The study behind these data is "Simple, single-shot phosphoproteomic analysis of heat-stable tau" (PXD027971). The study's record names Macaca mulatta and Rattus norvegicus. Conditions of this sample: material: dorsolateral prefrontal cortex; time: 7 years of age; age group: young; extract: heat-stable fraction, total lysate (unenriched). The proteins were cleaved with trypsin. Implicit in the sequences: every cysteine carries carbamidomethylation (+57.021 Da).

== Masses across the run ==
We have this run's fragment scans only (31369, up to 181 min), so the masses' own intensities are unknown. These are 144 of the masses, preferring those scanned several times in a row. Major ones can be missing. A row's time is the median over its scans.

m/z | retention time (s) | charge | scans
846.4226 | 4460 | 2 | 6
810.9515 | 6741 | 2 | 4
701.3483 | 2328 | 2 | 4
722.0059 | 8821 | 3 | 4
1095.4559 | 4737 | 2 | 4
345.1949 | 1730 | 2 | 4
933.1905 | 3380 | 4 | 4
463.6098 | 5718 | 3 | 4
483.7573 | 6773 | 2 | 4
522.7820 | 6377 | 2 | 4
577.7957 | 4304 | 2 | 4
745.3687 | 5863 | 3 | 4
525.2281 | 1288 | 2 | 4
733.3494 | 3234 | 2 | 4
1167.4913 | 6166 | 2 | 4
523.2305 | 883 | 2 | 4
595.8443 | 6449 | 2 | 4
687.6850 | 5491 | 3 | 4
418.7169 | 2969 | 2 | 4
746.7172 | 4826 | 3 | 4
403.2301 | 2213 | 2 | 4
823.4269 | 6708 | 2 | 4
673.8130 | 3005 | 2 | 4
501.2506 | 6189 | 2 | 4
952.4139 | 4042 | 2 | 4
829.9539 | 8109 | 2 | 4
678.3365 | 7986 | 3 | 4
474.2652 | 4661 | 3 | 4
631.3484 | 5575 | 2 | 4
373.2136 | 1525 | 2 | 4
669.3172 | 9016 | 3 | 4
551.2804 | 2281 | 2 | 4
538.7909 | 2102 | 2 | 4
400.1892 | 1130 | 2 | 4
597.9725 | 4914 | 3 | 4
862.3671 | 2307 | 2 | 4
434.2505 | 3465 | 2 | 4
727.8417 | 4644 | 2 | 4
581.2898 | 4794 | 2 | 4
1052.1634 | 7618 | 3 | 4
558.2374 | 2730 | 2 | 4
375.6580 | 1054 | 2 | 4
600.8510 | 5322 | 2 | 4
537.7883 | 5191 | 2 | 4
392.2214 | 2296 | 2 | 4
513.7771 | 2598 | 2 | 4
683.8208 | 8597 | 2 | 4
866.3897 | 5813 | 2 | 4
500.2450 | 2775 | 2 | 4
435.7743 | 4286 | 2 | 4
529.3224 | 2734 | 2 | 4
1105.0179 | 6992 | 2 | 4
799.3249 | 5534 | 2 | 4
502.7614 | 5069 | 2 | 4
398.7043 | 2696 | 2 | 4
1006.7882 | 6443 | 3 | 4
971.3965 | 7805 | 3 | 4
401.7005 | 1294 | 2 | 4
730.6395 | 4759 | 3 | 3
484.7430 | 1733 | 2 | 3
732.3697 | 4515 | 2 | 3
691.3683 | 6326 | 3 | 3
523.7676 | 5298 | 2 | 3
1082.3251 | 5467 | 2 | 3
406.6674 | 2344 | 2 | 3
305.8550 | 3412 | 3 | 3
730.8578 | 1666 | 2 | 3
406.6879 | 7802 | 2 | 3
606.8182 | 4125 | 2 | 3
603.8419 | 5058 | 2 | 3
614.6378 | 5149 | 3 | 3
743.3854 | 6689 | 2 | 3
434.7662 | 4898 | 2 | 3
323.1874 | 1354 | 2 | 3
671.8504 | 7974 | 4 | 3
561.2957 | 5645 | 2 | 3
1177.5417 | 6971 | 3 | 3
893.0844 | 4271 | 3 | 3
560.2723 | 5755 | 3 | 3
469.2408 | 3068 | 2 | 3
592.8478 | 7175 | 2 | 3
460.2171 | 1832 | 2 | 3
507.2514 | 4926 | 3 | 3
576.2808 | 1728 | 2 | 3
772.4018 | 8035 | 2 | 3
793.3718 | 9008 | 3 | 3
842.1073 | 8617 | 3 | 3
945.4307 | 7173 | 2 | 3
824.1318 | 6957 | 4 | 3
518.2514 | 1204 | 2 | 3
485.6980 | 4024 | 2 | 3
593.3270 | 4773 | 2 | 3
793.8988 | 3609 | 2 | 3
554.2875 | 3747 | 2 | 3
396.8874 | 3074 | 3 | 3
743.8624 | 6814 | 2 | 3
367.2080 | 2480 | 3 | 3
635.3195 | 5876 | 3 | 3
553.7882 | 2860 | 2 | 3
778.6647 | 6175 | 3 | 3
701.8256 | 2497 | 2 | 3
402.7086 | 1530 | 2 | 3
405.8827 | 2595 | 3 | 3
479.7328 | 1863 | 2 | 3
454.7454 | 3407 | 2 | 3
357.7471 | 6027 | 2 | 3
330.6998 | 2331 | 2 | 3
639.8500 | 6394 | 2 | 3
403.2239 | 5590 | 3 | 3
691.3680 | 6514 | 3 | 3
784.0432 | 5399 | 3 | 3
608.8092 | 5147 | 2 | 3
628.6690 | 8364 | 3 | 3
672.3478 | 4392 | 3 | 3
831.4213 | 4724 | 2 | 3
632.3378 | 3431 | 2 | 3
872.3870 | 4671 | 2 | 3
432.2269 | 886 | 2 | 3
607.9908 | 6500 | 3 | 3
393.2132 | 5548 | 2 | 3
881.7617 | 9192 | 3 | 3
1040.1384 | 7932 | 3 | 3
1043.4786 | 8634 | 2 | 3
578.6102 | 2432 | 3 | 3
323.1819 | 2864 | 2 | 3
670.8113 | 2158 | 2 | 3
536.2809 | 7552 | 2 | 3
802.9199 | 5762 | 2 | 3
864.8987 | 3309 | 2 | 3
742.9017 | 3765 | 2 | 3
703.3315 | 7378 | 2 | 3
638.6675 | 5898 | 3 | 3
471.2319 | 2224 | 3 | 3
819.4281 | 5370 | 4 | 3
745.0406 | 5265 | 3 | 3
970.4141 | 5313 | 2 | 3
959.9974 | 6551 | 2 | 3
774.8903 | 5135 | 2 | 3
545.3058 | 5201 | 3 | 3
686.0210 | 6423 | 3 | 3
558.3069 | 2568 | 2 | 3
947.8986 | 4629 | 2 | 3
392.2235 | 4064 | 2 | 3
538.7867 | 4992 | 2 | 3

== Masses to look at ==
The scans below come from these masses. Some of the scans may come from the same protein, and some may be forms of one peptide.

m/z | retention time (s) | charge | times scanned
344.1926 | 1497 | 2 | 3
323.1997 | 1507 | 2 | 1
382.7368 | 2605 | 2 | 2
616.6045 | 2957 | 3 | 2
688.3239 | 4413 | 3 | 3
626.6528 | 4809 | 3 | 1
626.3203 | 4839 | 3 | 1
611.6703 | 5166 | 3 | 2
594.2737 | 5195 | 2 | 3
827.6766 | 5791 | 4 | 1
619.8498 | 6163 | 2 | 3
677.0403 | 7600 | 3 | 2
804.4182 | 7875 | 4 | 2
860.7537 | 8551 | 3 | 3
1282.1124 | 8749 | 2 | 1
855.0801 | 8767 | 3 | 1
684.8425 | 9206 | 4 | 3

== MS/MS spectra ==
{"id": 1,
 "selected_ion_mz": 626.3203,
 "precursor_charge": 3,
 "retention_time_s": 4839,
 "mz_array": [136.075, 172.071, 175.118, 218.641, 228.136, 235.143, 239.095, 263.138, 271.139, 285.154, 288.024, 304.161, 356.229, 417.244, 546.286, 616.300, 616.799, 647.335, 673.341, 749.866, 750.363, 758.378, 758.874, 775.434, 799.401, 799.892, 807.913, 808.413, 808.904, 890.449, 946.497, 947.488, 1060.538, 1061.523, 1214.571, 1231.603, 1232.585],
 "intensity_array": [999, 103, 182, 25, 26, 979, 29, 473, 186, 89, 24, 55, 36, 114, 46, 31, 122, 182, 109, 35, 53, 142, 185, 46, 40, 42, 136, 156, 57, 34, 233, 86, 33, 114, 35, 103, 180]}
Proposed sequence: VYVGNLGNNGNKTELER (prob. 99%)
Interpreted peaks:
- y1, 175.118
- y2, 304.161
- y3, 417.244
- y4, 546.286
- y5, 647.335
- y6, 775.434
- y8, 946.497
- y9, 1060.538
- y11, 1231.603
- y11++, 616.300
- y14++, 758.378
- y15++, 807.913
- b2, 263.138
- y11-NH3, 1214.571
- y14-NH3++, 749.866
- b8-H2O, 799.401
- a2, 235.143
- internal-GN, 172.071
- internal-NL, 228.136
- internal-VGN, 271.139
- internal-GNL, 285.154
- immonium Y, 136.075
- y14-NH3++ isotope, 750.363
- y14++ isotope, 758.874
- y15++ isotope, 808.413

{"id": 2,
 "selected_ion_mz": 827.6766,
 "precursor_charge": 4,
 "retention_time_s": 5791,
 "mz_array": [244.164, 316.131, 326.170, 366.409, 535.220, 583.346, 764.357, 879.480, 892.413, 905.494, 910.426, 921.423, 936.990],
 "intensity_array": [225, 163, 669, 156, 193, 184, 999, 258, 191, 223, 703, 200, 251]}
Proposed sequence: TPGPPSAQSSPIDAQPAM[+15.9949]PLPQKDPAQPLEPK picked at isotope +1 (prob. 35%) / TPGPPSAQSSPIDAQPAMPLP[+15.9949]QKDPAQPLEPK picked at isotope +1 (prob. 5%) / TPGPPSAQSSPIDAQP[+15.9949]AMPLPQKDPAQPLEPK picked at isotope +1 (prob. 5%) / TPGPPSAQSSPIDAQPAMP[+15.9949]LPQKDPAQPLEPK picked at isotope +1 (prob. 5%)
Interpreted peaks (first sequence):
- y2, 244.164
- y5, 583.346
- y8, 879.480
- y17++, 936.990
- b10, 910.426
- b10-H2O, 892.413
- internal-PAM[+15.9949], 316.131
- internal-PID, 326.170

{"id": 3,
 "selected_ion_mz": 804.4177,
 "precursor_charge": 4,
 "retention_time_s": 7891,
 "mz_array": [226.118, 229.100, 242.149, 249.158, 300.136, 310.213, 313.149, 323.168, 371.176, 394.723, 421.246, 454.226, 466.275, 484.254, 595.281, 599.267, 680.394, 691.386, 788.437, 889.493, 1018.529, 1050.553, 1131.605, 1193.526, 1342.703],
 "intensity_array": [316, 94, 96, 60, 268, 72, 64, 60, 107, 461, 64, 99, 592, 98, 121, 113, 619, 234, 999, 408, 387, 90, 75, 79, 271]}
Proposed sequence: LQEPLVPMAAPMPQSGPQPNLETPPQPPPR (prob. 90%)
Interpreted peaks:
- y4, 466.275
- y6, 691.386
- y7, 788.437
- y7++, 394.723
- y8, 889.493
- y9, 1018.529
- y10, 1131.605
- y12, 1342.703
- b2, 242.149
- b6, 680.394
- b10, 1050.553
- internal-PQ, 226.118
- internal-PM, 229.100
- internal-PMA, 300.136
- internal-PLV, 310.213
- internal-PQS, 313.149
- internal-PQP, 323.168
- internal-PMAA, 371.176
- internal-PNLE, 454.226
- internal-PQSGPQ, 595.281
- internal-PMAAPM, 599.267

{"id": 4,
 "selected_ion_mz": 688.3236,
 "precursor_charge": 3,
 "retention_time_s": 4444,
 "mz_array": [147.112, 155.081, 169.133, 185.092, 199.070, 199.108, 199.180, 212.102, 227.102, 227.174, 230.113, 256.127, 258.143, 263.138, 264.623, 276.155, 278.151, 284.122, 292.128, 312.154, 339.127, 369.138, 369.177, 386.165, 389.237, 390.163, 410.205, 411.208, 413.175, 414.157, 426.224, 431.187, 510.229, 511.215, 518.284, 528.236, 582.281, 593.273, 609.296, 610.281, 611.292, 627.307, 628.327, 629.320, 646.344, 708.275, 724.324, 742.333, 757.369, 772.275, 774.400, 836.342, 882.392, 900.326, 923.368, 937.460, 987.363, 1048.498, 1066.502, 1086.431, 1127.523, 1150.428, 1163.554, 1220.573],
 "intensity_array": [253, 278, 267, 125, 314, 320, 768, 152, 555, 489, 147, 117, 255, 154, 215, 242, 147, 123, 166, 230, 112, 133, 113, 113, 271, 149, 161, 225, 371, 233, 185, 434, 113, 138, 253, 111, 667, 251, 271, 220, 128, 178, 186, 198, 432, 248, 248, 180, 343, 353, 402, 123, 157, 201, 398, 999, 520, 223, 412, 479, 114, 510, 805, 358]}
Proposed sequence: QTSGGPVDTGPEYQQELEK (prob. 99%)
Interpreted peaks:
- y1, 147.112
- y2, 276.155
- y3, 389.237
- y4, 518.284
- y5, 646.344
- y6, 774.400
- y7, 937.460
- y8, 1066.502
- y9, 1163.554
- y9++, 582.281
- y10, 1220.573
- b2, 230.113
- b5, 431.187
- b6, 528.236
- b7, 627.307
- b8, 742.333
- y2-H2O, 258.143
- y5-H2O, 628.327
- y6-NH3, 757.369
- y8-H2O, 1048.498
- b2-H2O, 212.102
- b5-H2O, 413.175
- b5-NH3, 414.157
- b6-H2O, 510.229
- b6-NH3, 511.215
- b7-H2O, 609.296
- b7-NH3, 610.281
- b8-H2O, 724.324
- b10-H2O, 882.392
- internal-GP, 155.081
- internal-PE-CO, 199.108
- internal-PE, 227.102
- internal-TGP, 256.127
- internal-GPE, 284.122
- internal-YQ, 292.128
- internal-PVD, 312.154
- internal-GPVD, 369.177
- internal-QQE, 386.165
- internal-PEY, 390.163

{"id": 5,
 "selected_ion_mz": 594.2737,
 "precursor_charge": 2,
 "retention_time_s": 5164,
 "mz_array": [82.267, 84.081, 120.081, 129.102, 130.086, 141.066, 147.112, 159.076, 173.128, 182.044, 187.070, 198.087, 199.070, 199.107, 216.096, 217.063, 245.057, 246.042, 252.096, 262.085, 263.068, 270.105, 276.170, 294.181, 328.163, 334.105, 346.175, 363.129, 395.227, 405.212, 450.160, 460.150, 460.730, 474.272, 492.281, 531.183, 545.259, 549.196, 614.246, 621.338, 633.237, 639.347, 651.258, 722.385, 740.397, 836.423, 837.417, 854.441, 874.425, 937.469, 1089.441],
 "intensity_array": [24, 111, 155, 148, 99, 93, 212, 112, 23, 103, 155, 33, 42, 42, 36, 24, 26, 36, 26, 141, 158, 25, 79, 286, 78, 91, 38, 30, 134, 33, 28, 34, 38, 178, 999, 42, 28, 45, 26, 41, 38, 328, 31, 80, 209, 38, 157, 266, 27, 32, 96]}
Proposed sequence: ADM[+15.9949]NTFPTFK (prob. 99%)
Interpreted peaks:
- y1, 147.112
- y2, 294.181
- y3, 395.227
- y4, 492.281
- y5, 639.347
- y6, 740.397
- y7, 854.441
- b2, 187.070
- b3, 334.105
- b5, 549.196
- y1-H2O, 129.102
- y1-NH3, 130.086
- y2-H2O, 276.170
- y4-H2O, 474.272
- y5-H2O, 621.338
- y6-H2O, 722.385
- y7-H2O, 836.423
- y7-NH3, 837.417
- y8-CH4SO, 937.469
- b5-H2O, 531.183
- a2, 159.076
- internal-NT-H2O, 198.087
- internal-PT, 199.107
- internal-NT, 216.096
- internal-M[+15.9949]N, 262.085
- internal-DM[+15.9949], 263.068
- internal-TFP-H2O, 328.163
- internal-TFP, 346.175
- internal-M[+15.9949]NT, 363.129
- immonium K-NH3, 84.081
- immonium F, 120.081

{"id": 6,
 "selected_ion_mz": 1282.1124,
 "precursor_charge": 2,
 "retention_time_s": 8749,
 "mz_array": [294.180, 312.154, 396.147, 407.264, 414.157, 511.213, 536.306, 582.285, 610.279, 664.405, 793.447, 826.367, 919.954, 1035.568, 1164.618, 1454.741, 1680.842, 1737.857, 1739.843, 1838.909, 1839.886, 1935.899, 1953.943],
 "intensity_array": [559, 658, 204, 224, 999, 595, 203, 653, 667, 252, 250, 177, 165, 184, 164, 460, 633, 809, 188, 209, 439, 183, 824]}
Proposed sequence: [-17.0265]-QTSGGPVDTGPEYQQELEKELFK (prob. 99%)
Interpreted peaks:
- y2, 294.180
- y3, 407.264
- y4, 536.306
- y5, 664.405
- y6, 793.447
- y8, 1035.568
- y11, 1454.741
- y13, 1680.842
- y14, 1737.857
- y15, 1838.909
- y15++, 919.954
- y16, 1953.943
- b5, 414.157
- b6, 511.213
- b7, 610.279
- b9, 826.367
- y16-H2O, 1935.899
- b5-H2O, 396.147
- a7, 582.285
- internal-PVD, 312.154

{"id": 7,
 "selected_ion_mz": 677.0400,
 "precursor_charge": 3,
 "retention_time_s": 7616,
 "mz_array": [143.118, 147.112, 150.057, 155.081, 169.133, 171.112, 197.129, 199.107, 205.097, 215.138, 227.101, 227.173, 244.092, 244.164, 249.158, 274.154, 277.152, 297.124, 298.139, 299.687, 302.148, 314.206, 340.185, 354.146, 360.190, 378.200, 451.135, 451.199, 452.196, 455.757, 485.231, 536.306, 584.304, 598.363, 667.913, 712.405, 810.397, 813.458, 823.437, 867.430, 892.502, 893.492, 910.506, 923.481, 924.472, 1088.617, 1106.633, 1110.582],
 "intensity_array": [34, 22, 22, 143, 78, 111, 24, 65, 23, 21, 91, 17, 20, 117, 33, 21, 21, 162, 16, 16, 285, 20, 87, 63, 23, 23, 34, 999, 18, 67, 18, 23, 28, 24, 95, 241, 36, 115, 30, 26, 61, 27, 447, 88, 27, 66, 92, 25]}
Proposed sequence: GIVN[+0.9840]GAAPELPVPTGGPVVGAR (prob. 80%)
Interpreted peaks:
- y6, 598.363
- y6++, 299.687
- y8, 712.405
- y9, 813.458
- y10, 910.506
- y10++, 455.757
- y12, 1106.633
- b2, 171.112
- b7, 584.304
- b9, 810.397
- b10, 923.481
- y10-H2O, 892.502
- y10-NH3, 893.492
- y12-H2O, 1088.617
- a2, 143.118
- internal-N[+0.9840]GA, 244.092
- internal-APE, 298.139
- internal-PEL, 340.185
- internal-PELPV, 536.306

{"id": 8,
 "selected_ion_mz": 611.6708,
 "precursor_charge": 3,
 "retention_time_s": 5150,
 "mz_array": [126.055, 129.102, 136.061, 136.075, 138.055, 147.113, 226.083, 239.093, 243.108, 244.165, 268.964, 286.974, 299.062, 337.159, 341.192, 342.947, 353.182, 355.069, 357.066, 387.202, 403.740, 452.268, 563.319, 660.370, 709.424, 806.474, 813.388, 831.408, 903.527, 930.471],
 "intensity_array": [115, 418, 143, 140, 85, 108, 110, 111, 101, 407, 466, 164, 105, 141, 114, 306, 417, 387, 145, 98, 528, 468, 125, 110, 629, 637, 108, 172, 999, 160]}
Proposed sequence: NKPGPYSSVPPPSAPLPK (prob. 90%)
Interpreted peaks:
- y1, 147.113
- y2, 244.165
- y7, 709.424
- y8, 806.474
- y8++, 403.740
- y9, 903.527
- y9++, 452.268
- b8, 831.408
- b9, 930.471
- y1-H2O, 129.102
- b8-H2O, 813.388
- internal-PPSA, 353.182
- internal-PPSAPL, 563.319
- immonium Y, 136.075

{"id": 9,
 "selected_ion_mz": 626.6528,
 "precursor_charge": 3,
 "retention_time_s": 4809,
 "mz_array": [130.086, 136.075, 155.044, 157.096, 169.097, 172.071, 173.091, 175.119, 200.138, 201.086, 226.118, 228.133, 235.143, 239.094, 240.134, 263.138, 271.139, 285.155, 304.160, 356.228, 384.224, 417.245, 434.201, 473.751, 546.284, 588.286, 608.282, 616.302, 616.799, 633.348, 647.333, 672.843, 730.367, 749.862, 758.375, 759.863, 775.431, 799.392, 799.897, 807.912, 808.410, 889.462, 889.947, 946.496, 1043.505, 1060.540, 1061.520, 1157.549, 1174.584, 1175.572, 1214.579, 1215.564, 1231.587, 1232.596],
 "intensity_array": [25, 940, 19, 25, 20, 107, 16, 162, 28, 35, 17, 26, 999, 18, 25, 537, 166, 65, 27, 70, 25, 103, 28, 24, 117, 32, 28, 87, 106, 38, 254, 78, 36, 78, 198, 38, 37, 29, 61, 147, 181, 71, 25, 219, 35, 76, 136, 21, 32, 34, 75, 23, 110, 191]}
Proposed sequence: VYVGNLGNNGNKTELER picked at isotope +1 (prob. 70%) / VYVGNLGNN[+0.9840]GNKTELER (prob. 10%) / VYVGN[+0.9840]LGNNGNKTELER (prob. 5%)
Interpreted peaks (first sequence):
- y1, 175.119
- y2, 304.160
- y3, 417.245
- y4, 546.284
- y5, 647.333
- y6, 775.431
- y7, 889.462
- y8, 946.496
- y8++, 473.751
- y9, 1060.540
- y10, 1174.584
- y11, 1231.587
- y11++, 616.302
- y12++, 672.843
- y14++, 758.375
- y15++, 807.912
- b2, 263.138
- y9-NH3, 1043.505
- y10-NH3, 1157.549
- y11-NH3, 1214.579
- y14-NH3++, 749.862
- y15-NH3++, 799.392
- a2, 235.143
- internal-VG, 157.096
- internal-GN, 172.071
- internal-NL-CO, 200.138
- internal-NL, 228.133
- internal-VGN, 271.139
- internal-GNL, 285.155
- internal-VGNL, 384.224
- internal-YVGN, 434.201
- immonium Y, 136.075
- y11++ isotope, 616.799
- y15-NH3++ isotope, 799.897
- y15++ isotope, 808.410
- y11 isotope, 1232.596

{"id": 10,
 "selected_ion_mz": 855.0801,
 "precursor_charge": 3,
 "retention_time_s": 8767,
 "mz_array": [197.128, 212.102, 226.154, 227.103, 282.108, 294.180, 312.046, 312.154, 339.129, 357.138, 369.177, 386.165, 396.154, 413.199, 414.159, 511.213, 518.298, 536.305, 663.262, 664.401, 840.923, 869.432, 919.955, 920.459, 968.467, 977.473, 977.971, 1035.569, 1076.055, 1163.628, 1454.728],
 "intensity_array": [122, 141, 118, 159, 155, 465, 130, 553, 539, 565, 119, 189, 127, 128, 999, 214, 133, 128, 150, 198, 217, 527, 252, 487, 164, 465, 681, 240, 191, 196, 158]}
The same neutral mass as scan 6, at another charge and at about the same time. Shared peaks include scan 6's b5, b6, y2, y4, y5, y8, y11 and y15++.
Proposed sequence: [-17.0265]-QTSGGPVDTGPEYQQELEKELFK (prob. 99%)
Interpreted peaks:
- y2, 294.180
- y4, 536.305
- y5, 664.401
- y8, 1035.569
- y9, 1163.628
- y11, 1454.728
- y13++, 840.923
- y14++, 869.432
- y15++, 919.955
- y16++, 977.473
- b4, 357.138
- b5, 414.159
- b6, 511.213
- y4-H2O, 518.298
- y16-H2O++, 968.467
- b3-H2O, 282.108
- b4-H2O, 339.129
- b5-H2O, 396.154
- a5, 386.165
- internal-PV, 197.128
- internal-GGP, 212.102
- internal-PE, 227.103
- internal-PVD, 312.154
- internal-GPVD, 369.177
- internal-PVDT, 413.199
- y15++ isotope, 920.459
- y16++ isotope, 977.971

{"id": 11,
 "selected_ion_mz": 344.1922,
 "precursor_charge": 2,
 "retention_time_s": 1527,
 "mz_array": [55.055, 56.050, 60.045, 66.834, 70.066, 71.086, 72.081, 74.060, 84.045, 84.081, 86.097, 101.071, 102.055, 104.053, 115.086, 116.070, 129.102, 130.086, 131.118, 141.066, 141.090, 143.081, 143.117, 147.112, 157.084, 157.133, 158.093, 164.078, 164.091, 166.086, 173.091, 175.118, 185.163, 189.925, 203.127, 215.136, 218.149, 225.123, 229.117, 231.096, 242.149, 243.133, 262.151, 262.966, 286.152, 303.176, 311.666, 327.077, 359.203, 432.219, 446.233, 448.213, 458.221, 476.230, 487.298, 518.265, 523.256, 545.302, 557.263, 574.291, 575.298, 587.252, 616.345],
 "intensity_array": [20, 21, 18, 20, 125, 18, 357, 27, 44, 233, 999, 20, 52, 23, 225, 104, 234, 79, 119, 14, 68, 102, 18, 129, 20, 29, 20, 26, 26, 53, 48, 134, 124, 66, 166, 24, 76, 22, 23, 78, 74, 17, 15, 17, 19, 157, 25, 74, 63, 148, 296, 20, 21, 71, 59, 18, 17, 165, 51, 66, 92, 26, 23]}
Proposed sequence: AAVSPSR (prob. 99%)
Interpreted peaks:
- y1, 175.118
- y2, 262.151
- y3, 359.203
- y4, 446.233
- y5, 545.302
- y6, 616.345
- b2, 143.081
- b3, 242.149
- y1-NH3, 158.093
- a2, 115.086
- immonium S, 60.045
- immonium P, 70.066
- immonium V, 72.081

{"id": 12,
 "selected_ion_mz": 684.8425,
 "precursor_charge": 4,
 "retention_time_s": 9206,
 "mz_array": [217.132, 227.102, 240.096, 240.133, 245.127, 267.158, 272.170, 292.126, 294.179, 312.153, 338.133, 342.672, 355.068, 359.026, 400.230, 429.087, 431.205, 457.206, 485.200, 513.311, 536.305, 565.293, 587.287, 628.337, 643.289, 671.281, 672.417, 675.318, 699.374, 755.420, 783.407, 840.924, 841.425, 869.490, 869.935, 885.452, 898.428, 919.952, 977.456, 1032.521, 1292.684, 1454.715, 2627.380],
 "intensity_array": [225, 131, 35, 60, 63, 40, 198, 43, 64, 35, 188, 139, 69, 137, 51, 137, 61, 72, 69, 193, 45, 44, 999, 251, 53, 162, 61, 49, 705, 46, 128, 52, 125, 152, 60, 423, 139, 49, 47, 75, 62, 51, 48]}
Relative to scan 10, the neutral mass is about 173.12 Da heavier. The peaks in common include that scan's y2, y4, y13++ and y15++. Shifted by that mass: scan 10's b5 to 587.287 (b6 here).
Proposed sequence: RQTSGGPVDTGPEYQQELEKELFK (prob. 90%)
Interpreted peaks:
- y2, 294.179
- y4, 536.305
- y13++, 840.924
- y15++, 919.952
- b6, 587.287
- b7++, 342.672
- b8, 783.407
- b9, 898.428
- b2-H2O, 267.158
- internal-PVD, 312.153

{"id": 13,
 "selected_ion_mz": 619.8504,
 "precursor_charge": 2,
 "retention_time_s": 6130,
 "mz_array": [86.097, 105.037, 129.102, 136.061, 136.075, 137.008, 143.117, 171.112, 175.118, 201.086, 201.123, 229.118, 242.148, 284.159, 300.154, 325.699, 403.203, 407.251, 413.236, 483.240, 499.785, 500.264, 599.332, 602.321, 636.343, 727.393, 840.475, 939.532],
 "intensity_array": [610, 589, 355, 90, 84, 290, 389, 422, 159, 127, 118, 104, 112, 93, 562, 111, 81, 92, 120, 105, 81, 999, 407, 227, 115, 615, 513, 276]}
Proposed sequence: VAEVLQVPPMR (prob. 99%)
Interpreted peaks:
- y1, 175.118
- y4, 500.264
- y5, 599.332
- y6, 727.393
- y7, 840.475
- b2, 171.112
- b3, 300.154
- y4-NH3, 483.240
- a2, 143.117
- internal-AE, 201.086
- internal-EV-CO, 201.123
- internal-EV, 229.118
- internal-LQ, 242.148
- internal-AEVL, 413.236
- immonium L/I, 86.097

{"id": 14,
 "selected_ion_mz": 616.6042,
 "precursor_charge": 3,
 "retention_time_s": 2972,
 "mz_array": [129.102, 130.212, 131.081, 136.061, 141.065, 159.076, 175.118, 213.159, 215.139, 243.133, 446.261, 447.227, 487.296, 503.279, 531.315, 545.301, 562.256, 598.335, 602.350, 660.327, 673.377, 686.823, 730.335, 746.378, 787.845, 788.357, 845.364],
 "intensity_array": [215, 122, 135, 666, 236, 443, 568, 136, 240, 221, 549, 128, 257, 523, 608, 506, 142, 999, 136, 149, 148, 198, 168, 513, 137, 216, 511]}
Proposed sequence: GTDDSPRDSQEDLQER (prob. 90%)
Interpreted peaks:
- y1, 175.118
- y4, 545.301
- y5, 660.327
- y11++, 686.823
- y12++, 730.335
- y13++, 787.845
- y14++, 845.364
- b2, 159.076
- b2-H2O, 141.065
- a2, 131.081

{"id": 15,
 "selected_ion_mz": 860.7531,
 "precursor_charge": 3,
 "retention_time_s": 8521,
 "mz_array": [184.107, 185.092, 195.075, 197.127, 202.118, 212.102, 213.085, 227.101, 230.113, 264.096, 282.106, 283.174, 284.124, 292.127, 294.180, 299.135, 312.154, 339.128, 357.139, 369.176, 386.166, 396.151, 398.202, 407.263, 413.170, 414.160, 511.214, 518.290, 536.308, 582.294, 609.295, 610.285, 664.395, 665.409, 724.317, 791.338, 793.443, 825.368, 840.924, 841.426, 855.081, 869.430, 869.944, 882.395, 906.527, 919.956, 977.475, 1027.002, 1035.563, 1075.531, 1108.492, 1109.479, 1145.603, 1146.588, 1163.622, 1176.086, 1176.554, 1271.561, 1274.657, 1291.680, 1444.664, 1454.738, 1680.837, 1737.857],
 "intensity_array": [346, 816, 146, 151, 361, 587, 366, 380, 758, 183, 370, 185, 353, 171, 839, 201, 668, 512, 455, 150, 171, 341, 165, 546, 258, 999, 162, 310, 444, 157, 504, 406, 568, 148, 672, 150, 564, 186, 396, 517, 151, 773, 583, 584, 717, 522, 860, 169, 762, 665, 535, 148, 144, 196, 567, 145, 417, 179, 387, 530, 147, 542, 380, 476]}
Relative to scan 10, this peptide measures about 17.02 Da heavier. Recurring here: that scan's y5, y8, y9, y11, y13++, y14++, y15++ and y16++.
Proposed sequence: QTSGGPVDTGPEYQQELEKELFK (prob. 99%)
Interpreted peaks:
- y2, 294.180
- y3, 407.263
- y4, 536.308
- y5, 664.395
- y6, 793.443
- y7, 906.527
- y8, 1035.563
- y8++, 518.290
- y9, 1163.622
- y10, 1291.680
- y11, 1454.738
- y13, 1680.837
- y13++, 840.924
- y14, 1737.857
- y14++, 869.430
- y15++, 919.956
- y16++, 977.475
- y17++, 1027.002
- y18++, 1075.531
- y21++, 1176.086
- b2, 230.113
- y9-H2O, 1145.603
- y9-NH3, 1146.588
- y10-NH3, 1274.657
- b2-H2O, 212.102
- b2-NH3, 213.085
- b3-H2O, 299.135
- b4-NH3, 357.139
- b5-H2O, 413.170
- b5-NH3, 414.160
- b6-NH3, 511.214
- b7-H2O, 609.295
- b7-NH3, 610.285
- b8-H2O, 724.317
- b9-H2O, 825.368
- b10-H2O, 882.395
- b12-H2O, 1108.492
- b12-NH3, 1109.479
- b13-H2O, 1271.561
- a2, 202.118
- precursor-NH3+++, 855.081
- internal-PV, 197.127
- internal-PE, 227.101
- internal-GPE, 284.124
- internal-YQ, 292.127
- internal-PVD, 312.154
- internal-GPVD, 369.176
- internal-QQE, 386.166
- y13++ isotope, 841.426

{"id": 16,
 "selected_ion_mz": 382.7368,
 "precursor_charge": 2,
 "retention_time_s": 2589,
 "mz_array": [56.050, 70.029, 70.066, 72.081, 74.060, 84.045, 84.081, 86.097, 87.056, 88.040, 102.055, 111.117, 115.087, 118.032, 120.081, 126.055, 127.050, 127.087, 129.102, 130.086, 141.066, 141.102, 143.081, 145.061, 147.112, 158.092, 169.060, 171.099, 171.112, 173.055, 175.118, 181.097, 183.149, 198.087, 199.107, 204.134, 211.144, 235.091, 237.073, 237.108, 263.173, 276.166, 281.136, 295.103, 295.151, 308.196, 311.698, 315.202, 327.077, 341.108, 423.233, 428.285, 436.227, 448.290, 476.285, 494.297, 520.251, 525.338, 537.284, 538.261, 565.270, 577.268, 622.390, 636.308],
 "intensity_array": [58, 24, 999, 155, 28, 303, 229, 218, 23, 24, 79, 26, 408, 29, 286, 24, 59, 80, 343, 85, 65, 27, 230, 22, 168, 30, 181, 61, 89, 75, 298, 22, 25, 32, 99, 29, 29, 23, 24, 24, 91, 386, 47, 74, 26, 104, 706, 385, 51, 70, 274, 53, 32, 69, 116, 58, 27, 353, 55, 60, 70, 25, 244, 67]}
Proposed sequence: AAPPLPAK (prob. 99%)
Interpreted peaks:
- y1, 147.112
- y3, 315.202
- y4, 428.285
- y5, 525.338
- y5++, 263.173
- y6, 622.390
- y6++, 311.698
- b2, 143.081
- y1-H2O, 129.102
- y1-NH3, 130.086
- a2, 115.087
- internal-PL-CO, 183.149
- internal-PL, 211.144
- internal-PPL, 308.196
- internal-PPLPA, 476.285
- immonium P, 70.066
- immonium K-NH3, 84.081
- immonium L/I, 86.097

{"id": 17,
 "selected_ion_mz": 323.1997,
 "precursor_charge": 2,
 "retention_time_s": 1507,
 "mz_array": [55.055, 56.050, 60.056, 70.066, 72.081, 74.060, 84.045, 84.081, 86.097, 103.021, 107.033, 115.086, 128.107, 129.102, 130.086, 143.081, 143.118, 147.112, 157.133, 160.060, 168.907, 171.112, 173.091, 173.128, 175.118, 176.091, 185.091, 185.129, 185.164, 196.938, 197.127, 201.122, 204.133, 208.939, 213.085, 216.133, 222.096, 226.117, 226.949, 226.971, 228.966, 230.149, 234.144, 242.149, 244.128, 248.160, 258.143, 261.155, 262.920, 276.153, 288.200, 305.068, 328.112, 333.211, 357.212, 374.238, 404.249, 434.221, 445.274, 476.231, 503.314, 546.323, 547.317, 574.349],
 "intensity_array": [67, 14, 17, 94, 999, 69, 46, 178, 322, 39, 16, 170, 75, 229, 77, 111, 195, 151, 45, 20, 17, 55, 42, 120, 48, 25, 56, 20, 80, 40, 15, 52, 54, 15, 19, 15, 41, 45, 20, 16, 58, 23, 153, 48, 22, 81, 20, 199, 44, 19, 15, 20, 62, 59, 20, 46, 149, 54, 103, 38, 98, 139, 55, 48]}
Proposed sequence: AAVAVSK (prob. 95%)
Interpreted peaks:
- y1, 147.112
- y2, 234.144
- y3, 333.211
- y4, 404.249
- y5, 503.314
- y6, 574.349
- b2, 143.081
- b3, 242.149
- y1-H2O, 129.102
- y1-NH3, 130.086
- y2-H2O, 216.133
- a2, 115.086
- internal-AVS, 258.143
- internal-VAVS, 357.212
- immonium V, 72.081
- immonium K-NH3, 84.081

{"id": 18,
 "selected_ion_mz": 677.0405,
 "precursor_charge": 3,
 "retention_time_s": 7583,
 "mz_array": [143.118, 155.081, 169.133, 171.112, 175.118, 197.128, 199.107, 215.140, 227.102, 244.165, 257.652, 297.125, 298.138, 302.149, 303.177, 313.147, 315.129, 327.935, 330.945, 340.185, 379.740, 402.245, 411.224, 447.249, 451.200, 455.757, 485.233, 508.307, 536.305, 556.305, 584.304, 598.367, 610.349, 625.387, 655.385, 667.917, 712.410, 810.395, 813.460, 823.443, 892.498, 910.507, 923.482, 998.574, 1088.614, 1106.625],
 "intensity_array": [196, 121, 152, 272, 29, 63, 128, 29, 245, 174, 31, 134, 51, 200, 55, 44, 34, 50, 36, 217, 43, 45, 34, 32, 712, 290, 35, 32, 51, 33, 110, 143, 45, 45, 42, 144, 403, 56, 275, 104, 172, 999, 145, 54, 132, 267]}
Proposed sequence: GIVN[+0.9840]GAAPELPVPTGGPVVGAR (prob. 85%)
Interpreted peaks:
- y1, 175.118
- y3, 303.177
- y4, 402.245
- y6, 598.367
- y7, 655.385
- y8, 712.410
- y9, 813.460
- y10, 910.507
- y10++, 455.757
- y12, 1106.625
- b2, 171.112
- b7, 584.304
- b9, 810.395
- b10, 923.482
- y10-H2O, 892.498
- y10-NH3++, 447.249
- y12-H2O, 1088.614
- a2, 143.118
- a7, 556.305
- internal-GP, 155.081
- internal-PV-CO, 169.133
- internal-PV, 197.128
- internal-PT, 199.107
- internal-PE, 227.102
- internal-APE, 298.138
- internal-PTGG, 313.147
- internal-N[+0.9840]GAA, 315.129
- internal-PEL, 340.185
- internal-APEL, 411.224
- internal-PELPV, 536.305

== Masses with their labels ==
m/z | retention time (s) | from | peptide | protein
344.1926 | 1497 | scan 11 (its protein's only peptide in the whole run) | AAVSPSR | Uncharacterized protein (A0A5F8AEE2) (rests on one peptide)
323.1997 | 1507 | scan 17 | AAVAVSK | NOLC1
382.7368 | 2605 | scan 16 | AAPPLPAK | NOLC1
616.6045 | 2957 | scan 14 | GTDDSPRDSQEDLQER | TCEAL5
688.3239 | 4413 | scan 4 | QTSGGPVDTGPEYQQELEK | ATP5PF
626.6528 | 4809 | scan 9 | VYVGNLGNNGNKTELER picked at isotope +1 (modification uncertain) | RRM domain-containing protein (A0A5F7ZPQ2)
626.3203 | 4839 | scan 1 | VYVGNLGNNGNKTELER | RRM domain-containing protein (A0A5F7ZPQ2)
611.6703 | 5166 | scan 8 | NKPGPYSSVPPPSAPLPK | NOLC1
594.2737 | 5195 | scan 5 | ADM[+15.9949]NTFPTFK | ATP5PF
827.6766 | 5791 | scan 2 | TPGPPSAQSSPIDAQPAM[+15.9949]PLPQKDPAQPLEPK picked at isotope +1 (only a guess) | SYNJ1, if the peptide is right
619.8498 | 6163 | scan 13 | VAEVLQVPPMR | NDUFV2
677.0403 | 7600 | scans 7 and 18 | GIVN[+0.9840]GAAPELPVPTGGPVVGAR | ATP6V1B2
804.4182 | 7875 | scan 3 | LQEPLVPMAAPMPQSGPQPNLETPPQPPPR | SYNJ1
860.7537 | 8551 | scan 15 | QTSGGPVDTGPEYQQELEKELFK | ATP5PF
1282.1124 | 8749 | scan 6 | [-17.0265]-QTSGGPVDTGPEYQQELEKELFK | ATP5PF
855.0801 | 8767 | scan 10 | [-17.0265]-QTSGGPVDTGPEYQQELEKELFK | ATP5PF
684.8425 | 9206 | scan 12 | RQTSGGPVDTGPEYQQELEKELFK | ATP5PF

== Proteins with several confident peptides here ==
- Scans 4, 5, 6, 10, 12 and 15: 4 peptides of ATP synthase peripheral stalk subunit F6, mitochondrial (ATP5PF, F7E138). These scans cover residues 62-85 and 93-102 of its 116 residues.
- Scans 8, 16 and 17: 3 peptides of Nucleolar and coiled-body phosphoprotein 1 (NOLC1, H9G1U0). These scans cover residues 286-303, 455-462 and 578-584 of its 704 residues.